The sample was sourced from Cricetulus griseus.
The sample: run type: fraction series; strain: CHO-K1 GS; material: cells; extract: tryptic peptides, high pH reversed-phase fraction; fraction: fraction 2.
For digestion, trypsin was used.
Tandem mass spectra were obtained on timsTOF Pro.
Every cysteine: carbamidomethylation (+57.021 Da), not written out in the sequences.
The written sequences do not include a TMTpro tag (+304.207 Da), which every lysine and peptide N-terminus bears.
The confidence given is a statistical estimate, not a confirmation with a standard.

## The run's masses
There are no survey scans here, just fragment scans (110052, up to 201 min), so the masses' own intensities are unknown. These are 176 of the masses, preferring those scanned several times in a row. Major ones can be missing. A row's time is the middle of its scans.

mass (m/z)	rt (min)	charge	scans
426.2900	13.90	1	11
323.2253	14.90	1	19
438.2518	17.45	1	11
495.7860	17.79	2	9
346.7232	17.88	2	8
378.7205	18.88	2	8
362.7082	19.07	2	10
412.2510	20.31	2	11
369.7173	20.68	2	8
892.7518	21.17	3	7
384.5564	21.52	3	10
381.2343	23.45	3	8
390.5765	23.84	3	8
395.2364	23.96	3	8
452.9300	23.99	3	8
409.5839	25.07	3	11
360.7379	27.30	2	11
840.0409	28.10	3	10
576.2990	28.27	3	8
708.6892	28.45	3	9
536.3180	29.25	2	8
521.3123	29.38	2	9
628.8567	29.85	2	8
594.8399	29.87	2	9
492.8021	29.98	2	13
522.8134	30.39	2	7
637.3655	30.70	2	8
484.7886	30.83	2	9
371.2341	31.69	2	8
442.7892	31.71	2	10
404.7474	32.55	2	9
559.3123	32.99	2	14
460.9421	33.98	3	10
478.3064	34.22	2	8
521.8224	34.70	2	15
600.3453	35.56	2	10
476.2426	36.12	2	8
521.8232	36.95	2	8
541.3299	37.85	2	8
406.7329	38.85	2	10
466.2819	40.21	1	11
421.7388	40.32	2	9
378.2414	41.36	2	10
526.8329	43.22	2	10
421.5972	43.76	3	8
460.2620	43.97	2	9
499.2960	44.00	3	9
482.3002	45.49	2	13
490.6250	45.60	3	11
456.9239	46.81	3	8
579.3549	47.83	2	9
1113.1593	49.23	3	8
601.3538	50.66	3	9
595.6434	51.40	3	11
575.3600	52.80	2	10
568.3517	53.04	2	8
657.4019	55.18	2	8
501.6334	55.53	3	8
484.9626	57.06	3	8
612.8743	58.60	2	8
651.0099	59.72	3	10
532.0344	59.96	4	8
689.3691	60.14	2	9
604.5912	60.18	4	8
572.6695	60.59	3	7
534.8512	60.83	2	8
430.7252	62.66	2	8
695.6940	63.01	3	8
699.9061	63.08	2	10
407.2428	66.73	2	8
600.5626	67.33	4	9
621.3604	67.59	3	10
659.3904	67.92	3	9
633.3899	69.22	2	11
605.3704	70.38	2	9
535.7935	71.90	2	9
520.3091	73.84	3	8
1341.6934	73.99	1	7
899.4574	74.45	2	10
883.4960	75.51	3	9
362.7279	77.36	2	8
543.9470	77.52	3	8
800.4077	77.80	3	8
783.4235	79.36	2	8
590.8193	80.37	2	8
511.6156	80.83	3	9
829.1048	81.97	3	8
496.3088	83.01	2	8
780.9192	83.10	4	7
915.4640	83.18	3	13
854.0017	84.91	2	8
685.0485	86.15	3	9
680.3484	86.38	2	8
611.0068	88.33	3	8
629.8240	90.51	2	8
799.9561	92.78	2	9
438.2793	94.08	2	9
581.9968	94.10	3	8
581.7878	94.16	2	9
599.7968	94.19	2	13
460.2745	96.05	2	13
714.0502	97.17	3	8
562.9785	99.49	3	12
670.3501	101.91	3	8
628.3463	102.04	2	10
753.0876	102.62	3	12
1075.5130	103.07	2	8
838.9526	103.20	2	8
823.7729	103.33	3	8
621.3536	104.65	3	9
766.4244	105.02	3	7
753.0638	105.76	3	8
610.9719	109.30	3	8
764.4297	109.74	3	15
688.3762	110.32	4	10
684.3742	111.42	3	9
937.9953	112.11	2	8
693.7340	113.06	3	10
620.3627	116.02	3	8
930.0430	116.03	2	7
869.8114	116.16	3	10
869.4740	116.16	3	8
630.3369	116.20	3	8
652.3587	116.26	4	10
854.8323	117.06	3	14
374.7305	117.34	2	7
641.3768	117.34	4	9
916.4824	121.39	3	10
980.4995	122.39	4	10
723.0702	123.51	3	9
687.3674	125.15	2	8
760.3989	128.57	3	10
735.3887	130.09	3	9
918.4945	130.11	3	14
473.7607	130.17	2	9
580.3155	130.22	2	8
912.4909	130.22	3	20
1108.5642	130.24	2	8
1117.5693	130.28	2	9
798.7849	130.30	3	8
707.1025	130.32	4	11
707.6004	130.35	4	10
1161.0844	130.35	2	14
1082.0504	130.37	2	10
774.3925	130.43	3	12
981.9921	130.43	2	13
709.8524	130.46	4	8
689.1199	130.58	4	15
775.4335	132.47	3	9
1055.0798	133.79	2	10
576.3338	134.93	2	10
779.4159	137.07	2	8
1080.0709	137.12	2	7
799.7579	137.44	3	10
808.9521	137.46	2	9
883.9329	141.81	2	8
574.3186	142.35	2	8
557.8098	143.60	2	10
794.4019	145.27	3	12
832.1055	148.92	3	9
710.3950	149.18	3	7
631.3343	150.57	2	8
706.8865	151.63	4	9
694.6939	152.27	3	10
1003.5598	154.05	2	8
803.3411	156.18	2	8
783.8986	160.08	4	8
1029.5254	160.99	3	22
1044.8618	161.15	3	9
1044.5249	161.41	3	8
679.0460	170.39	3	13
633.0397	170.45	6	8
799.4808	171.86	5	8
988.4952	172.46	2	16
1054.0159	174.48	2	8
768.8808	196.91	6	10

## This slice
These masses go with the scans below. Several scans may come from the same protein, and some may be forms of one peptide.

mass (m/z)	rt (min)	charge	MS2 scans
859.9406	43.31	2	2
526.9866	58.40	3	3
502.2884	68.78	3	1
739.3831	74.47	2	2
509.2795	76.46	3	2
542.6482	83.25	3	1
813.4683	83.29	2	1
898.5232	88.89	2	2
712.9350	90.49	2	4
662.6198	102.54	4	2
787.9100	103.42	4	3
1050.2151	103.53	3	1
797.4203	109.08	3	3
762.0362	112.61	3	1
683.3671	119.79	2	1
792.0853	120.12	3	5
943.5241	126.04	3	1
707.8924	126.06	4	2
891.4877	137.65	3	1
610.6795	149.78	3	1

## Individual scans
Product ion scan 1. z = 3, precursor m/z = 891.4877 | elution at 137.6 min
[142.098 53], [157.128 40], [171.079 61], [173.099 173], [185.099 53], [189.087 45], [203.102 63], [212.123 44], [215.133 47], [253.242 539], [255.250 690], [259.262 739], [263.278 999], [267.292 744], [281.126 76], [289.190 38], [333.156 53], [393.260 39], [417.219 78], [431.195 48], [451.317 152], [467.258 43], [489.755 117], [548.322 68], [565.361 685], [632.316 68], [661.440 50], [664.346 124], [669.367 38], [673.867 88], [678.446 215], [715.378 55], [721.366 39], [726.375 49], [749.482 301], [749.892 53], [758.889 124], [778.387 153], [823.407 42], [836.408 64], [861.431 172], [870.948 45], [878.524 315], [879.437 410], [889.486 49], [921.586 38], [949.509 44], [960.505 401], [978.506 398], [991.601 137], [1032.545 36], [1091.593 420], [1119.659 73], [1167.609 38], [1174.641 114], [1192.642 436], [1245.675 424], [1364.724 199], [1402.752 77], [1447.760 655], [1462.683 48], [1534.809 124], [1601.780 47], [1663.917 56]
Peak assignments:
ion	m/z
y(1) +K	451.317
y(2) +N	565.361
y(3) +I	678.446
y(4) +A	749.482
y(5) +E	878.524
y(6) +L	991.601
b(3) +ETE	664.346
b(4) +G	721.366
b(5) +G	778.387
b(6) +T	879.437
b(7) +V	978.506
b(8) +L	1091.593
b(9) +T	1192.642
b(11) +AT	1364.724
b(6)-H2O	861.431
b(10)-H2O	1245.675
b(12)-H2O	1447.760
int TS	189.087
int TT	203.102
Candidate: ETEGGTVLTATTSELEAINK
How sure: firm
Other candidates: none in contention
Protein: Structural maintenance of chromosomes protein (Smc3, A0A9J7FPC2)

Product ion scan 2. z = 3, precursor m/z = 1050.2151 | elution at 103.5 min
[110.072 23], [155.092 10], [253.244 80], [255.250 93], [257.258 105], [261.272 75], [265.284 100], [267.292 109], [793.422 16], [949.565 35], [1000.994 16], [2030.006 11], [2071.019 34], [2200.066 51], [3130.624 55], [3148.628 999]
Peak assignments:
ion	m/z
y(6)	949.565
y(16)	2030.006
b(4)	793.422
b(17)	2071.019
b(18) +E	2200.066
p	3148.628
H immonium	110.072
Candidate: CSLQAAAILDANDSHQAEPSSQVK
How sure: tentative
Other candidates: none in contention
Protein: Signal recognition particle subunit SRP68 (A0A8C2QNY8), if the peptide is right

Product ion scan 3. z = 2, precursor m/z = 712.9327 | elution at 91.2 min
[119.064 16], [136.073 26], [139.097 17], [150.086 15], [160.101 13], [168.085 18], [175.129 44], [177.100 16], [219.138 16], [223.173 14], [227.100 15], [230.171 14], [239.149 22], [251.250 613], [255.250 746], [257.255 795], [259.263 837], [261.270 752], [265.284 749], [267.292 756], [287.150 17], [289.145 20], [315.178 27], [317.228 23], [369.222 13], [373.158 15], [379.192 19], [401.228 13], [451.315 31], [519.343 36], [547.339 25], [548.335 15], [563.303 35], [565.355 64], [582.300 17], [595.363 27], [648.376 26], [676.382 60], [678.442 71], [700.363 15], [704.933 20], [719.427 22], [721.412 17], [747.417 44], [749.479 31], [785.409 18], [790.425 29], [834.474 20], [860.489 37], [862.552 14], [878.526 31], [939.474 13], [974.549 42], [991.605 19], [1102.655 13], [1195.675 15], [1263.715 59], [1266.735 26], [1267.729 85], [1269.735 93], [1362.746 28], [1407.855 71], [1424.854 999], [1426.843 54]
Against scan 1, this peptide measures about 1247.59 Da lighter. Shared peaks include scan 1's y(1), y(2), y(3), y(4), y(5) and y(6).
Peak assignments:
ion	m/z
y(1) +K	451.315
y(2) +N	565.355
y(3) +I	678.442
y(4) +A	749.479
y(5) +E	878.526
y(6) +L	991.605
b(2) +EL	547.339
b(3) +E	676.382
b(4) +A	747.417
b(5) +I	860.489
b(6) +N	974.549
y(2)-NH3	548.335
a(2)	519.343
a(3)	648.376
a(4)	719.427
p	1424.854
Candidate: ELEAINK
How sure: tentative
Other candidates: ELEALNK - speculative
Protein: Structural maintenance of chromosomes protein (Smc3, A0A9J7FPC2), if the peptide is right

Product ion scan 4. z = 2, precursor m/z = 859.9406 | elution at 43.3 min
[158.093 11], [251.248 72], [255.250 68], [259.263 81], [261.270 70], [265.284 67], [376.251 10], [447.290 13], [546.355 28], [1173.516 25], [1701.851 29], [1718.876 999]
Peak assignments:
ion	m/z
y(11)	1173.516
b(1) +A	376.251
b(2) +A	447.290
b(3) +V	546.355
y(1)-NH3	158.093
p	1718.876
Candidate: AAVPGAQNSNENSR
How sure: tentative
Other candidates: none in contention
Protein: Stomatin-like protein 2, mitochondrial (Stoml2, A0A9J7FG60), if the peptide is right

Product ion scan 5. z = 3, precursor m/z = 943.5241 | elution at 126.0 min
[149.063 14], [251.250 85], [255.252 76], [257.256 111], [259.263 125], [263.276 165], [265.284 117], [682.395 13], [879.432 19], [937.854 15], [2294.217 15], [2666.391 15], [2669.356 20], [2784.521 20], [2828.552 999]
Peak assignments:
ion	m/z
y(9)++	682.395
y(19)	2294.217
b(6)	879.432
p-NH3+++	937.854
p	2828.552
Candidate: ETEGGTVLTATTSELEAINKR
How sure: tentative
Other candidates: none in contention
Protein: Structural maintenance of chromosomes protein (Smc3, A0A9J7FPC2), if the peptide is right

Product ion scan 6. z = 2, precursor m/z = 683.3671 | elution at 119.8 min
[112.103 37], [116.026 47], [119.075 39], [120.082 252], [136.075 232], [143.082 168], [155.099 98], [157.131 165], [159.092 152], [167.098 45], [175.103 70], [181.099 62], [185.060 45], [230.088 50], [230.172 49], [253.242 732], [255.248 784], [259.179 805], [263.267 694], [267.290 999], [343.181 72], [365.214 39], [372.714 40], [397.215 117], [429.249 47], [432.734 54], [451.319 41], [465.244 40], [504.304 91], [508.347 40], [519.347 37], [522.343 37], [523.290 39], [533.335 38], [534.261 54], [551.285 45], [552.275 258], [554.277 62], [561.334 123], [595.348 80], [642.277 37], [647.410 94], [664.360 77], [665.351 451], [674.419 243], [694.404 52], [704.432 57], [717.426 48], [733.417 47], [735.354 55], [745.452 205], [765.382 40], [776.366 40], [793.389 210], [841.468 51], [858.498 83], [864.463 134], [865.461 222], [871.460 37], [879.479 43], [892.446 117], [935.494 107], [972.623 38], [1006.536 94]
Peak assignments:
ion	m/z
b(1) +C	465.244
b(2) +S	552.275
b(3) +L	665.351
b(5) +QA	864.463
b(6) +A	935.494
b(7) +A	1006.536
b(2)-H2O	534.261
Candidate: CSLQAAAILD
How sure: tentative
Other candidates: none in contention
Protein: Signal recognition particle subunit SRP68 (A0A8C2QNY8), if the peptide is right

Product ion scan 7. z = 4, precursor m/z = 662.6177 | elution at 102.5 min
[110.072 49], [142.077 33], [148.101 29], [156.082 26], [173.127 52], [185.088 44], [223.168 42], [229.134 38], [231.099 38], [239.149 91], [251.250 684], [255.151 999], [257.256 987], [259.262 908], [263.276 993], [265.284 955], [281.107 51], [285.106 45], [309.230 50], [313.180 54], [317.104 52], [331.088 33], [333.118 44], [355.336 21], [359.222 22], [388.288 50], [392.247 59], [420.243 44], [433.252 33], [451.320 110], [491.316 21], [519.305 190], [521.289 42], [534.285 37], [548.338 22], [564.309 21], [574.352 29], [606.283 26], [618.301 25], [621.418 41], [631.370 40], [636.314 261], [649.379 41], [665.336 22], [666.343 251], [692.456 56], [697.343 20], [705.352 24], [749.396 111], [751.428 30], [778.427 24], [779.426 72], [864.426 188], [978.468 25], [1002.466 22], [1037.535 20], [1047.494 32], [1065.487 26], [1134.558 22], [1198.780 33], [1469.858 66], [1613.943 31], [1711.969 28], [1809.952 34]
Peak assignments:
ion	m/z
y(1) +K	451.320
y(3) +GI	621.418
y(4) +A	692.456
y(8)	1469.858
b(1) +S	392.247
b(2) +E	521.289
b(3) +D	636.314
b(4) +L	749.396
b(5) +D	864.426
b(6) +N	978.468
b(7) +S	1065.487
b(3)-H2O	618.301
b(7)-H2O	1047.494
b(11)-NH3	1809.952
Candidate: SEDLDNSIDKTEAGIK
How sure: good
Other candidates: none in contention
Protein: Structural maintenance of chromosomes protein (Smc3, A0A9J7FPC2)

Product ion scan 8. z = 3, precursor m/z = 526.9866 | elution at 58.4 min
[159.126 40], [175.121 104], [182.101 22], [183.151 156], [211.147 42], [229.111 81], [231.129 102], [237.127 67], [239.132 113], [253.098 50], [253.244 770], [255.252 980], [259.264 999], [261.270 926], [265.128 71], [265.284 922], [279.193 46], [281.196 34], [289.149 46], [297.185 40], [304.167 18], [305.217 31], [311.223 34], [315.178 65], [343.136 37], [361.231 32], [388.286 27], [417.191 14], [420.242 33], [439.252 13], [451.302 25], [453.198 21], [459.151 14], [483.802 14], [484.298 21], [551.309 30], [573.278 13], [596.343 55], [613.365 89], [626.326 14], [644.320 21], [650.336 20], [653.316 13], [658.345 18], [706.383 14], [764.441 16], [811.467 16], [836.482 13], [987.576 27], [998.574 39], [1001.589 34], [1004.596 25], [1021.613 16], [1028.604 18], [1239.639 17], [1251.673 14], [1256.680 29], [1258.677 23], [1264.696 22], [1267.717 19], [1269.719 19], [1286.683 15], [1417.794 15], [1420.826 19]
Peak assignments:
ion	m/z
y(1) +R	175.121
y(2) +E	304.167
y(5) +PLV	613.365
b(1) +D	420.242
b(3)++ +NK	483.802
y(5)-NH3	596.343
intact tag	305.217
Candidate: DNKPLVER
How sure: good
Other candidates: none in contention
Protein: Signal recognition particle subunit SRP68 (A0A8C2QNY8)

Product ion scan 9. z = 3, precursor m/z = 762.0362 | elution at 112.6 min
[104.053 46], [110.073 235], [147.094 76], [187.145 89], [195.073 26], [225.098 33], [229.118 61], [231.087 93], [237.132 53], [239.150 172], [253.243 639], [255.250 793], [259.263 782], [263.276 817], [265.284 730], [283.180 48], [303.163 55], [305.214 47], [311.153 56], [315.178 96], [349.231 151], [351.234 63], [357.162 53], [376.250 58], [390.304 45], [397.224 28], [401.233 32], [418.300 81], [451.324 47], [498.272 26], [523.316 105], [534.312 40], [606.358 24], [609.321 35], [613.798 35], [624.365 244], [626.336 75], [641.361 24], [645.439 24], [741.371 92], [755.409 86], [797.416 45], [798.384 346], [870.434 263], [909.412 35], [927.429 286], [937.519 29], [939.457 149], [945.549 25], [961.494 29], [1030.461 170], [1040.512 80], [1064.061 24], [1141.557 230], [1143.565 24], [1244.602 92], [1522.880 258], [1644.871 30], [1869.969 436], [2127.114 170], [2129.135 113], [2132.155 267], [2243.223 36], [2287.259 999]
Peak assignments:
ion	m/z
y(4)	498.272
y(5) +Q	626.336
y(6) +D	741.371
y(7) +G	798.384
y(8) +E	927.429
y(9) +L	1040.512
y(10) +T	1141.557
b(1) +A	376.250
b(2) +F	523.316
b(3) +T	624.365
b(4) +M	755.409
b(5) +D	870.434
b(6) +C	1030.461
b(7) +I	1143.565
b(8) +T	1244.602
y(8)-H2O	909.412
b(3)-H2O	606.358
M immonium	104.053
H immonium	110.073
intact tag	305.214
Candidate: AFTMDCITLEGDQVSHR
How sure: firm
Other candidates: none in contention
Protein: Structural maintenance of chromosomes protein (Smc3, A0A9J7FPC2)

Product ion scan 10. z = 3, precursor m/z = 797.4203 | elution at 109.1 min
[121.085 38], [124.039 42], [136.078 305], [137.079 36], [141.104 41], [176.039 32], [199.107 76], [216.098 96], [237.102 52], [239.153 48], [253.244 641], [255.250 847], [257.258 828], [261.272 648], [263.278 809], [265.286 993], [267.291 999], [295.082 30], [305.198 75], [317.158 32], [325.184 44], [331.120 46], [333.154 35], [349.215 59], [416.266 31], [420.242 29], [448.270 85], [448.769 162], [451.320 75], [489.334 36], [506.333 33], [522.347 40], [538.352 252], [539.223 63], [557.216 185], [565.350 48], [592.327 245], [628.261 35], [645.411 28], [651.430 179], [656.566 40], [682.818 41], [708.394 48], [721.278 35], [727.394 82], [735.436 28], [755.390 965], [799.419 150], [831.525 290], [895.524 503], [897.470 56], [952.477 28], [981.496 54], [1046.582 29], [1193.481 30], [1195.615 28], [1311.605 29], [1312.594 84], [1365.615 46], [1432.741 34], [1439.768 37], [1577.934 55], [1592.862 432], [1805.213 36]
Peak assignments:
ion	m/z
y(1) +K	451.320
y(2) +S	538.352
y(5) +PM[Oxidation]I	895.524
y(5)++	448.270
b(1) +D	420.242
b(3) +TA	592.327
b(4) +Y	755.390
b(9)	1311.605
y(5)-CH4SO	831.525
y(5)-CH4SO++	416.266
b(10)-NH3	1365.615
a(4)	727.394
int PETNDA	628.261
Y immonium	136.078
Candidate: DTAYPETNDAIPM[Oxidation]ISK
How sure: firm
Other candidates: none in contention
Protein: Structural maintenance of chromosomes protein (Smc3, A0A9J7FPC2)

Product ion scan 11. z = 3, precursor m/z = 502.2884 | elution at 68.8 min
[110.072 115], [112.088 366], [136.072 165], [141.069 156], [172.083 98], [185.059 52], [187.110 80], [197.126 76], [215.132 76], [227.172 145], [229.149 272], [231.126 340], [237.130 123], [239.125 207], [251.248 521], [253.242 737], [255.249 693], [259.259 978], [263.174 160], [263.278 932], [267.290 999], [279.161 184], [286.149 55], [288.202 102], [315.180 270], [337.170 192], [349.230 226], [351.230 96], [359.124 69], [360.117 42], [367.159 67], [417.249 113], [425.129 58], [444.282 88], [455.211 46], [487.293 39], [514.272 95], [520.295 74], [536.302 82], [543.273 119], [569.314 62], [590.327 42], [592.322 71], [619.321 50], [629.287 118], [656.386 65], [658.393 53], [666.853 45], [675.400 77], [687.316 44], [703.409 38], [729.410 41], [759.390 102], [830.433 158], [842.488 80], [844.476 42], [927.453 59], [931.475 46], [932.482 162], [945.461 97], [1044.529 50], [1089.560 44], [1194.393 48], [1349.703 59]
Peak assignments:
ion	m/z
y(2) +IR	288.202
y(3) +E	417.249
y(6) +LND	759.390
y(7) +A	830.433
y(8) +D	945.461
y(9) +V	1044.529
b(3) +RVD	675.400
b(6)++ +ALN	487.293
y(4)-H2O	514.272
y(5)-NH3	629.287
y(8)-H2O	927.453
b(3)-NH3	658.393
b(4)-NH3	729.410
b(7)-NH3++	536.302
R-NH3 immonium	112.088
Candidate: RVDALNDEIR
How sure: good
Other candidates: none in contention
Protein: Structural maintenance of chromosomes protein (Smc3, A0A9J7FPC2)

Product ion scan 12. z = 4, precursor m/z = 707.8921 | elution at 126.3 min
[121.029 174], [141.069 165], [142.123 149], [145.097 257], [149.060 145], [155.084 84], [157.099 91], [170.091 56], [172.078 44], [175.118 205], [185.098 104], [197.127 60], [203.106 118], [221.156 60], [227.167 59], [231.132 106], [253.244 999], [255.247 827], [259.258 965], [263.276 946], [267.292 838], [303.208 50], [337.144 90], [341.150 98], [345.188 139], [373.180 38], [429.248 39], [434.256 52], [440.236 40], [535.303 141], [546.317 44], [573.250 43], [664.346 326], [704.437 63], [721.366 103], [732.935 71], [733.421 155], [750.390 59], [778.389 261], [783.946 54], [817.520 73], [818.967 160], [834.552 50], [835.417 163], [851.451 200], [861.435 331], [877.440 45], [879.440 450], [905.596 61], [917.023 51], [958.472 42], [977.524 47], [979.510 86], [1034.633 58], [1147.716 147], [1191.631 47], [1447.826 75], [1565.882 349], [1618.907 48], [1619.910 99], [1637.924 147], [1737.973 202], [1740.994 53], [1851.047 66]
Relative to scan 1, this peptide measures about 156.10 Da heavier. Recurring here: that scan's b(3), b(4), b(5) and b(6). Shifted by that mass: that scan's y(3) to 834.552 (y(4) here), y(4) to 905.596 (y(5) here), y(5) to 1034.633 (y(6) here), y(6) to 1147.716 (y(7) here).
Peak assignments:
ion	m/z
y(1) +R	175.118
y(4) +INK	834.552
y(5) +A	905.596
y(6) +E	1034.633
y(7) +L	1147.716
y(10)++ +TSE	732.935
y(11) +T	1565.882
y(12)++ +A	818.967
y(12)+++	546.317
y(13) +T	1737.973
y(14) +L	1851.047
b(1) +E	434.256
b(2) +T	535.303
b(3) +E	664.346
b(4) +G	721.366
b(5) +G	778.389
b(6) +T	879.440
y(3)-NH3	704.437
y(4)-NH3	817.520
y(10)-NH3	1447.826
y(12)-H2O	1618.907
y(12)-NH3	1619.910
y(14)-H2O++	917.023
b(6)-H2O	861.435
a(6)	851.451
Candidate: ETEGGTVLTATTSELEAINKR
How sure: firm
Other candidates: none in contention
Protein: Structural maintenance of chromosomes protein (Smc3, A0A9J7FPC2)

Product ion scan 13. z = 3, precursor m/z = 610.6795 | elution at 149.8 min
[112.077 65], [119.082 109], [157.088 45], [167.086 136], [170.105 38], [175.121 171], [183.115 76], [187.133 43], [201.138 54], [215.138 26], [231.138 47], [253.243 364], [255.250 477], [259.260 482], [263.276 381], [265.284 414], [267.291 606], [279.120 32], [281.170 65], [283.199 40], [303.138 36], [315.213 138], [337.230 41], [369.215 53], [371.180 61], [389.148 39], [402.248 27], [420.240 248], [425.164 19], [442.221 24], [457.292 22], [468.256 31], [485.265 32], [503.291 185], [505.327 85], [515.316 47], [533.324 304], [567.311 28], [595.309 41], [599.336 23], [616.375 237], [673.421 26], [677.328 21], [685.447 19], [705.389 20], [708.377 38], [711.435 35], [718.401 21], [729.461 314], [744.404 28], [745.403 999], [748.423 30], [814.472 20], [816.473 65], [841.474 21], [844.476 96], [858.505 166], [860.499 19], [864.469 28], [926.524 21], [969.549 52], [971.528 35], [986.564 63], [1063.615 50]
Peak assignments:
ion	m/z
y(1) +R	175.121
y(3) +QV	402.248
y(4) +T	503.291
y(5) +I	616.375
y(6) +L	729.461
y(7) +E	858.505
y(8) +Q	986.564
b(1) +D	420.240
b(2) +L	533.324
b(4) +PD	745.403
b(5) +V	844.476
y(7)-NH3	841.474
y(8)-NH3	969.549
y(8)-NH3++	485.265
b(2)-H2O	515.316
a(2)	505.327
a(5)	816.473
int IT	215.138
Candidate: DLPDVQELITQVR
How sure: firm
Other candidates: none in contention
Protein: Signal recognition particle subunit SRP68 (A0A8C2QNY8)

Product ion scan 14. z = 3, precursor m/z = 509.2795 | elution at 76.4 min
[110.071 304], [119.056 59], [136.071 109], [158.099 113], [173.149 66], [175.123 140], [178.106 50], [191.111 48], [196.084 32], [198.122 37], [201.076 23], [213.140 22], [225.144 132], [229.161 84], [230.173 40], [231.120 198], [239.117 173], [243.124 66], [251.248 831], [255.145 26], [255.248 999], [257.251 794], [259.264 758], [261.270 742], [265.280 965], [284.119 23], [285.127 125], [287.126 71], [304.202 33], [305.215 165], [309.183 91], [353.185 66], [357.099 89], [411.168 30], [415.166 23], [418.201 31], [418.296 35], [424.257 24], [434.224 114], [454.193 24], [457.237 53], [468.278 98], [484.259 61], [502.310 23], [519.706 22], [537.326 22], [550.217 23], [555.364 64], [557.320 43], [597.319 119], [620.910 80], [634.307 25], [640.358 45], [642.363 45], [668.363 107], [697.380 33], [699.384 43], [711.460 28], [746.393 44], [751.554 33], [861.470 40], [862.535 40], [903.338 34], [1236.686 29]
Peak assignments: no assignments
Candidate: unknown

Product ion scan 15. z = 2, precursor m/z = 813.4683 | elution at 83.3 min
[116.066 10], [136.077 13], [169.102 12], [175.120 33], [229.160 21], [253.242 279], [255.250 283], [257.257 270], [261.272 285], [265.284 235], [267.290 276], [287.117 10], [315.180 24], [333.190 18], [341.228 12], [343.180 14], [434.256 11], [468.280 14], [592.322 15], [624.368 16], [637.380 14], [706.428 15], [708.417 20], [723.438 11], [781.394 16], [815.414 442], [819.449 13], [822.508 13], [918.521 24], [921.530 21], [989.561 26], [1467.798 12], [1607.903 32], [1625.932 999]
Peak assignments:
ion	m/z
y(3) +EGK	637.380
y(4) +A	708.417
y(6) +NV	921.530
b(1) +E	434.256
b(3) +SA	592.322
b(5) +IN	819.449
b(6) +V	918.521
b(7) +A	989.561
p	1625.932
Candidate: ESAINVAEGK
How sure: good
Other candidates: none in contention
Protein: Stomatin-like protein 2, mitochondrial (Stoml2, A0A9J7FG60)

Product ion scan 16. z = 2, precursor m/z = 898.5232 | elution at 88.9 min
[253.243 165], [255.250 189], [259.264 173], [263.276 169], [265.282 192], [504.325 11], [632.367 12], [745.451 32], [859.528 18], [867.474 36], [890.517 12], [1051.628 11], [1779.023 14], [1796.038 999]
Peak assignments:
ion	m/z
y(5)	867.474
b(3) +QAQ	632.367
b(4) +I	745.451
p	1796.038
Candidate: QAQILASEAEK
How sure: good
Other candidates: none in contention
Protein: Stomatin-like protein 2, mitochondrial (Stoml2, A0A9J7FG60)

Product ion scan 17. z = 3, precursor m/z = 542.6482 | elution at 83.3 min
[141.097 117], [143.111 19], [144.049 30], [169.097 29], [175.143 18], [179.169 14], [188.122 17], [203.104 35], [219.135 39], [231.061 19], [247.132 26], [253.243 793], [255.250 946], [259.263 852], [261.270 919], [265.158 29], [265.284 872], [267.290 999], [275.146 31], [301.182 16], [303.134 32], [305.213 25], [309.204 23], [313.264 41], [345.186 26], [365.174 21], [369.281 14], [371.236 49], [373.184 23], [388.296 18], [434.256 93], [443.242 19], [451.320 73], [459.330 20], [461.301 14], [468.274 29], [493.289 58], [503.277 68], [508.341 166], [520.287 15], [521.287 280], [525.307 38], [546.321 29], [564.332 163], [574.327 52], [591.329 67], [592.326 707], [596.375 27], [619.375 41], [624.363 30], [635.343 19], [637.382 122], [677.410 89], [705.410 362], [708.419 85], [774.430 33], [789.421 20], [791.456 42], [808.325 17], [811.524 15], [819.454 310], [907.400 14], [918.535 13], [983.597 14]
Same neutral mass as scan 15, in a different charge state and at about the same time. The peaks in common include that scan's b(1), b(3), b(5), y(3) and y(4).
Peak assignments:
ion	m/z
y(1) +K	451.320
y(2) +G	508.341
y(3) +E	637.382
y(4) +A	708.419
b(1) +E	434.256
b(2) +S	521.287
b(3) +A	592.326
b(4) +I	705.410
b(5) +N	819.454
y(3)-H2O	619.375
b(2)-H2O	503.277
a(2)	493.289
a(3)	564.332
a(4)	677.410
a(5)	791.456
intact tag	305.213
Candidate: ESAINVAEGK
How sure: firm
Other candidates: none in contention
Protein: Stomatin-like protein 2, mitochondrial (Stoml2, A0A9J7FG60)

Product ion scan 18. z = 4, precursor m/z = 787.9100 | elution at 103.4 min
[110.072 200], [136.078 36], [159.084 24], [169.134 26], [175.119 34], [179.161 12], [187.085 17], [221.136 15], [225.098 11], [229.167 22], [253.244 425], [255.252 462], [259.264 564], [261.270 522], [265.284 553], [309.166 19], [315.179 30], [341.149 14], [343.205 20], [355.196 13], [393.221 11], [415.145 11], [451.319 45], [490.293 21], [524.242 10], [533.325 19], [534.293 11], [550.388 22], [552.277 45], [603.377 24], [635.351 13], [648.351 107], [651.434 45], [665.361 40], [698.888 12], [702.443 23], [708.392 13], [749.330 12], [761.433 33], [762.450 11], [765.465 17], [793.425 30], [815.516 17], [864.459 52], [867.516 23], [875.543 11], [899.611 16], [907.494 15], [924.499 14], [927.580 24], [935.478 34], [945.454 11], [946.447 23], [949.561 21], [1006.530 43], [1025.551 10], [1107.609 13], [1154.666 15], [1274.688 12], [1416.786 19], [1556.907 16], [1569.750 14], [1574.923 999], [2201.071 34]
Peak assignments:
ion	m/z
y(1) +K	451.319
y(2) +V	550.388
y(6)	949.561
b(2) +CS	552.277
b(3) +L	665.361
b(4) +Q	793.425
b(5) +A	864.459
b(7) +AA	1006.530
H immonium	110.072
Candidate: CSLQAAAILDANDSHQAEPSSQVK
How sure: good
Other candidates: none in contention
Protein: Signal recognition particle subunit SRP68 (A0A8C2QNY8)

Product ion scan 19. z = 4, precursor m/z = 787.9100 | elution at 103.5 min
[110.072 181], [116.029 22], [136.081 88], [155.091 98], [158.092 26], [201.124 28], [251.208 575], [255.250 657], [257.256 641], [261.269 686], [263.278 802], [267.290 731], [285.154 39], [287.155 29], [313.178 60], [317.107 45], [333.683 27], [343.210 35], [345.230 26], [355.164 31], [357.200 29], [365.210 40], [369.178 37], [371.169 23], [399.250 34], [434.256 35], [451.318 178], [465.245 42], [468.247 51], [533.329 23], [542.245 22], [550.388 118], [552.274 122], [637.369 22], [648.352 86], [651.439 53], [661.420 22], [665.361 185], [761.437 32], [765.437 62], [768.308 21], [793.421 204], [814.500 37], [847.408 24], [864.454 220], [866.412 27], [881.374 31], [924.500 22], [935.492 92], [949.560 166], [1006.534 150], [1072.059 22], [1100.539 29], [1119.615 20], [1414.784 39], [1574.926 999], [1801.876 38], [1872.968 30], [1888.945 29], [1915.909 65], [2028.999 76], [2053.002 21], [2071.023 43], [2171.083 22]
The same precursor as scan 18 and at about the same time. Shared peaks include scan 18's b(2), b(3), b(4), b(5), b(7), y(1), y(2) and y(6).
Peak assignments:
ion	m/z
y(1) +K	451.318
y(2) +V	550.388
y(6)	949.560
y(10)	1414.784
y(14)	1801.876
y(17)++ +ILD	1072.059
b(1) +C	465.245
b(2) +S	552.274
b(3) +L	665.361
b(4) +Q	793.421
b(5) +A	864.454
b(6) +A	935.492
b(7) +A	1006.534
b(8) +I	1119.615
b(17)	2071.023
b(18)++ +E	1100.539
y(3)-NH3	661.420
b(17)-H2O	2053.002
a(3)	637.369
int NDS	317.107
H immonium	110.072
Candidate: CSLQAAAILDANDSHQAEPSSQVK
How sure: firm
Other candidates: none in contention
Protein: Signal recognition particle subunit SRP68 (A0A8C2QNY8)

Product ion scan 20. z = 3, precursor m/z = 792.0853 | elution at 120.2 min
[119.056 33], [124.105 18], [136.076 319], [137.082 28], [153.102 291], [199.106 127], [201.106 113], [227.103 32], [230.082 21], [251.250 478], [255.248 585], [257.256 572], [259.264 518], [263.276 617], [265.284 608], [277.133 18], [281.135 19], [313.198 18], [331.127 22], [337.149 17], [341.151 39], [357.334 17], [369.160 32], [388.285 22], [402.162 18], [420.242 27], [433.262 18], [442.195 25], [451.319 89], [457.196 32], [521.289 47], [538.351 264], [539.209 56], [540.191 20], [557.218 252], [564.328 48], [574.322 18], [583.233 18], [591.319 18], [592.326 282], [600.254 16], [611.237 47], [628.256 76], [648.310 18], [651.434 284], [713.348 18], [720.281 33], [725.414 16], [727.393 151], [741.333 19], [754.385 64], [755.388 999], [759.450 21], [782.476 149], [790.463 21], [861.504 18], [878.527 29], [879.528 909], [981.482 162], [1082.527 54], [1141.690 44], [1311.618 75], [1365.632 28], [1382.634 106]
Against scan 10, this peptide measures about 16.01 Da lighter. Recurring here: that scan's b(1), b(3), b(4), y(1) and y(2). Moved by the same mass: that scan's y(5) to 879.528.
Peak assignments:
ion	m/z
y(1) +K	451.319
y(2) +S	538.351
y(3) +I	651.434
y(4) +M	782.476
y(5) +P	879.528
b(1) +D	420.242
b(2) +T	521.289
b(3) +A	592.326
b(4) +Y	755.388
b(6) +PE	981.482
b(7) +T	1082.527
b(10) +NDA	1382.634
a(3)	564.328
a(4)	727.393
int PE-CO	199.106
int PE	227.103
int TND	331.127
int TNDA	402.162
int PETN	442.195
int PETND	557.218
int PETNDA	628.256
Y immonium	136.076
Candidate: DTAYPETNDAIPMISK
How sure: firm
Other candidates: none in contention
Protein: Structural maintenance of chromosomes protein (Smc3, A0A9J7FPC2)

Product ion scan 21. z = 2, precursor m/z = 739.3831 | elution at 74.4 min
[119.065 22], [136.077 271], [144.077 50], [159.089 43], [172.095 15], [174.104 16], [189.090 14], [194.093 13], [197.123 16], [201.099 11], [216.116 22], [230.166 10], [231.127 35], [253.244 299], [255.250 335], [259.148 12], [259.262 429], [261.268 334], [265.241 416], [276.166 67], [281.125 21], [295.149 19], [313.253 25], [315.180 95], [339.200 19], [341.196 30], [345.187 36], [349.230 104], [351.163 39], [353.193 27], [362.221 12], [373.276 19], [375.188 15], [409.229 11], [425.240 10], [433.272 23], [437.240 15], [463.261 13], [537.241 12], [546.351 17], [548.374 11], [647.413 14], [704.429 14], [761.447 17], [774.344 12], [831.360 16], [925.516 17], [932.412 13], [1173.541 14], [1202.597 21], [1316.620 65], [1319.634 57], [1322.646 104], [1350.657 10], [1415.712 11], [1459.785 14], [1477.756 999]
Peak assignments:
ion	m/z
y(2) +TR	276.166
y(6)	774.344
y(7) +G	831.360
y(8) +T	932.412
b(2) +GA	433.272
b(3) +L	546.351
b(4) +T	647.413
b(5) +G	704.429
b(6) +G	761.447
b(9) +YYD	1202.597
p	1477.756
Y immonium	136.077
Candidate: GALTGGYYDTR
How sure: good
Other candidates: none in contention
Protein: Structural maintenance of chromosomes protein (Smc3, A0A9J7FPC2)

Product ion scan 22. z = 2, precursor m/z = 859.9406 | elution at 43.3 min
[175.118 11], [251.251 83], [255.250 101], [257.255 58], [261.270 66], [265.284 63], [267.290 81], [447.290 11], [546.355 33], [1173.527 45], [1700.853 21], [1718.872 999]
Peak assignments:
ion	m/z
y(1) +R	175.118
y(11)	1173.527
b(2) +AA	447.290
b(3) +V	546.355
p	1718.872
Candidate: AAVPGAQNSNENSR
How sure: tentative
Other candidates: none in contention
Protein: Stomatin-like protein 2, mitochondrial (Stoml2, A0A9J7FG60), if the peptide is right

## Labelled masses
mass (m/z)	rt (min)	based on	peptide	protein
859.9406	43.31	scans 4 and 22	AAVPGAQNSNENSR (uncertain)	Stoml2, if the peptide is right
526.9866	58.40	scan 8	DNKPLVER	Signal recognition particle subunit SRP68 (A0A8C2QNY8)
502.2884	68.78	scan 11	RVDALNDEIR	Smc3
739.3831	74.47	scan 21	GALTGGYYDTR	Smc3
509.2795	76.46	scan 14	unknown	-
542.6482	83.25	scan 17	ESAINVAEGK	Stoml2
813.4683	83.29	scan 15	ESAINVAEGK	Stoml2
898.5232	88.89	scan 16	QAQILASEAEK	Stoml2
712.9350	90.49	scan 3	ELEAINK (uncertain)	Smc3, if the peptide is right
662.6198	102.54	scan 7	SEDLDNSIDKTEAGIK	Smc3
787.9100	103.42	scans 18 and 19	CSLQAAAILDANDSHQAEPSSQVK	Signal recognition particle subunit SRP68 (A0A8C2QNY8)
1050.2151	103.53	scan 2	CSLQAAAILDANDSHQAEPSSQVK (uncertain)	Signal recognition particle subunit SRP68 (A0A8C2QNY8), if the peptide is right
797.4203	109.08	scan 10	DTAYPETNDAIPM[Oxidation]ISK	Smc3
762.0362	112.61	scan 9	AFTMDCITLEGDQVSHR	Smc3
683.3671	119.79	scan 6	CSLQAAAILD (uncertain)	Signal recognition particle subunit SRP68 (A0A8C2QNY8), if the peptide is right
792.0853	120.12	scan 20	DTAYPETNDAIPMISK	Smc3
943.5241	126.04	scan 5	ETEGGTVLTATTSELEAINKR (uncertain)	Smc3, if the peptide is right
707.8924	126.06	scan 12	ETEGGTVLTATTSELEAINKR	Smc3
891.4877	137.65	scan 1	ETEGGTVLTATTSELEAINK	Smc3
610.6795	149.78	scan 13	DLPDVQELITQVR	Signal recognition particle subunit SRP68 (A0A8C2QNY8)

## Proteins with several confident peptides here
- Scans 1, 7, 9, 10, 11, 12, 20 and 21: 7 peptides of Structural maintenance of chromosomes protein (Smc3, A0A9J7FPC2). These scans cover residues 597-612, 645-672, 796-805, 852-872 and 880-895 of its 1217 residues. Scans 3 and 5 may belong here too.
- Scans 8, 13, 18 and 19: 3 peptides of Signal recognition particle subunit SRP68 (A0A8C2QNY8). These scans cover residues 508-520 and 524-555 of its 625 residues. Scans 2 and 6 may belong here too.
- Scans 15, 16 and 17: 2 peptides of Stomatin-like protein 2, mitochondrial (Stoml2, A0A9J7FG60). These scans cover residues 212-221 and 223-233 of its 353 residues. Scans 4 and 22 may belong here too.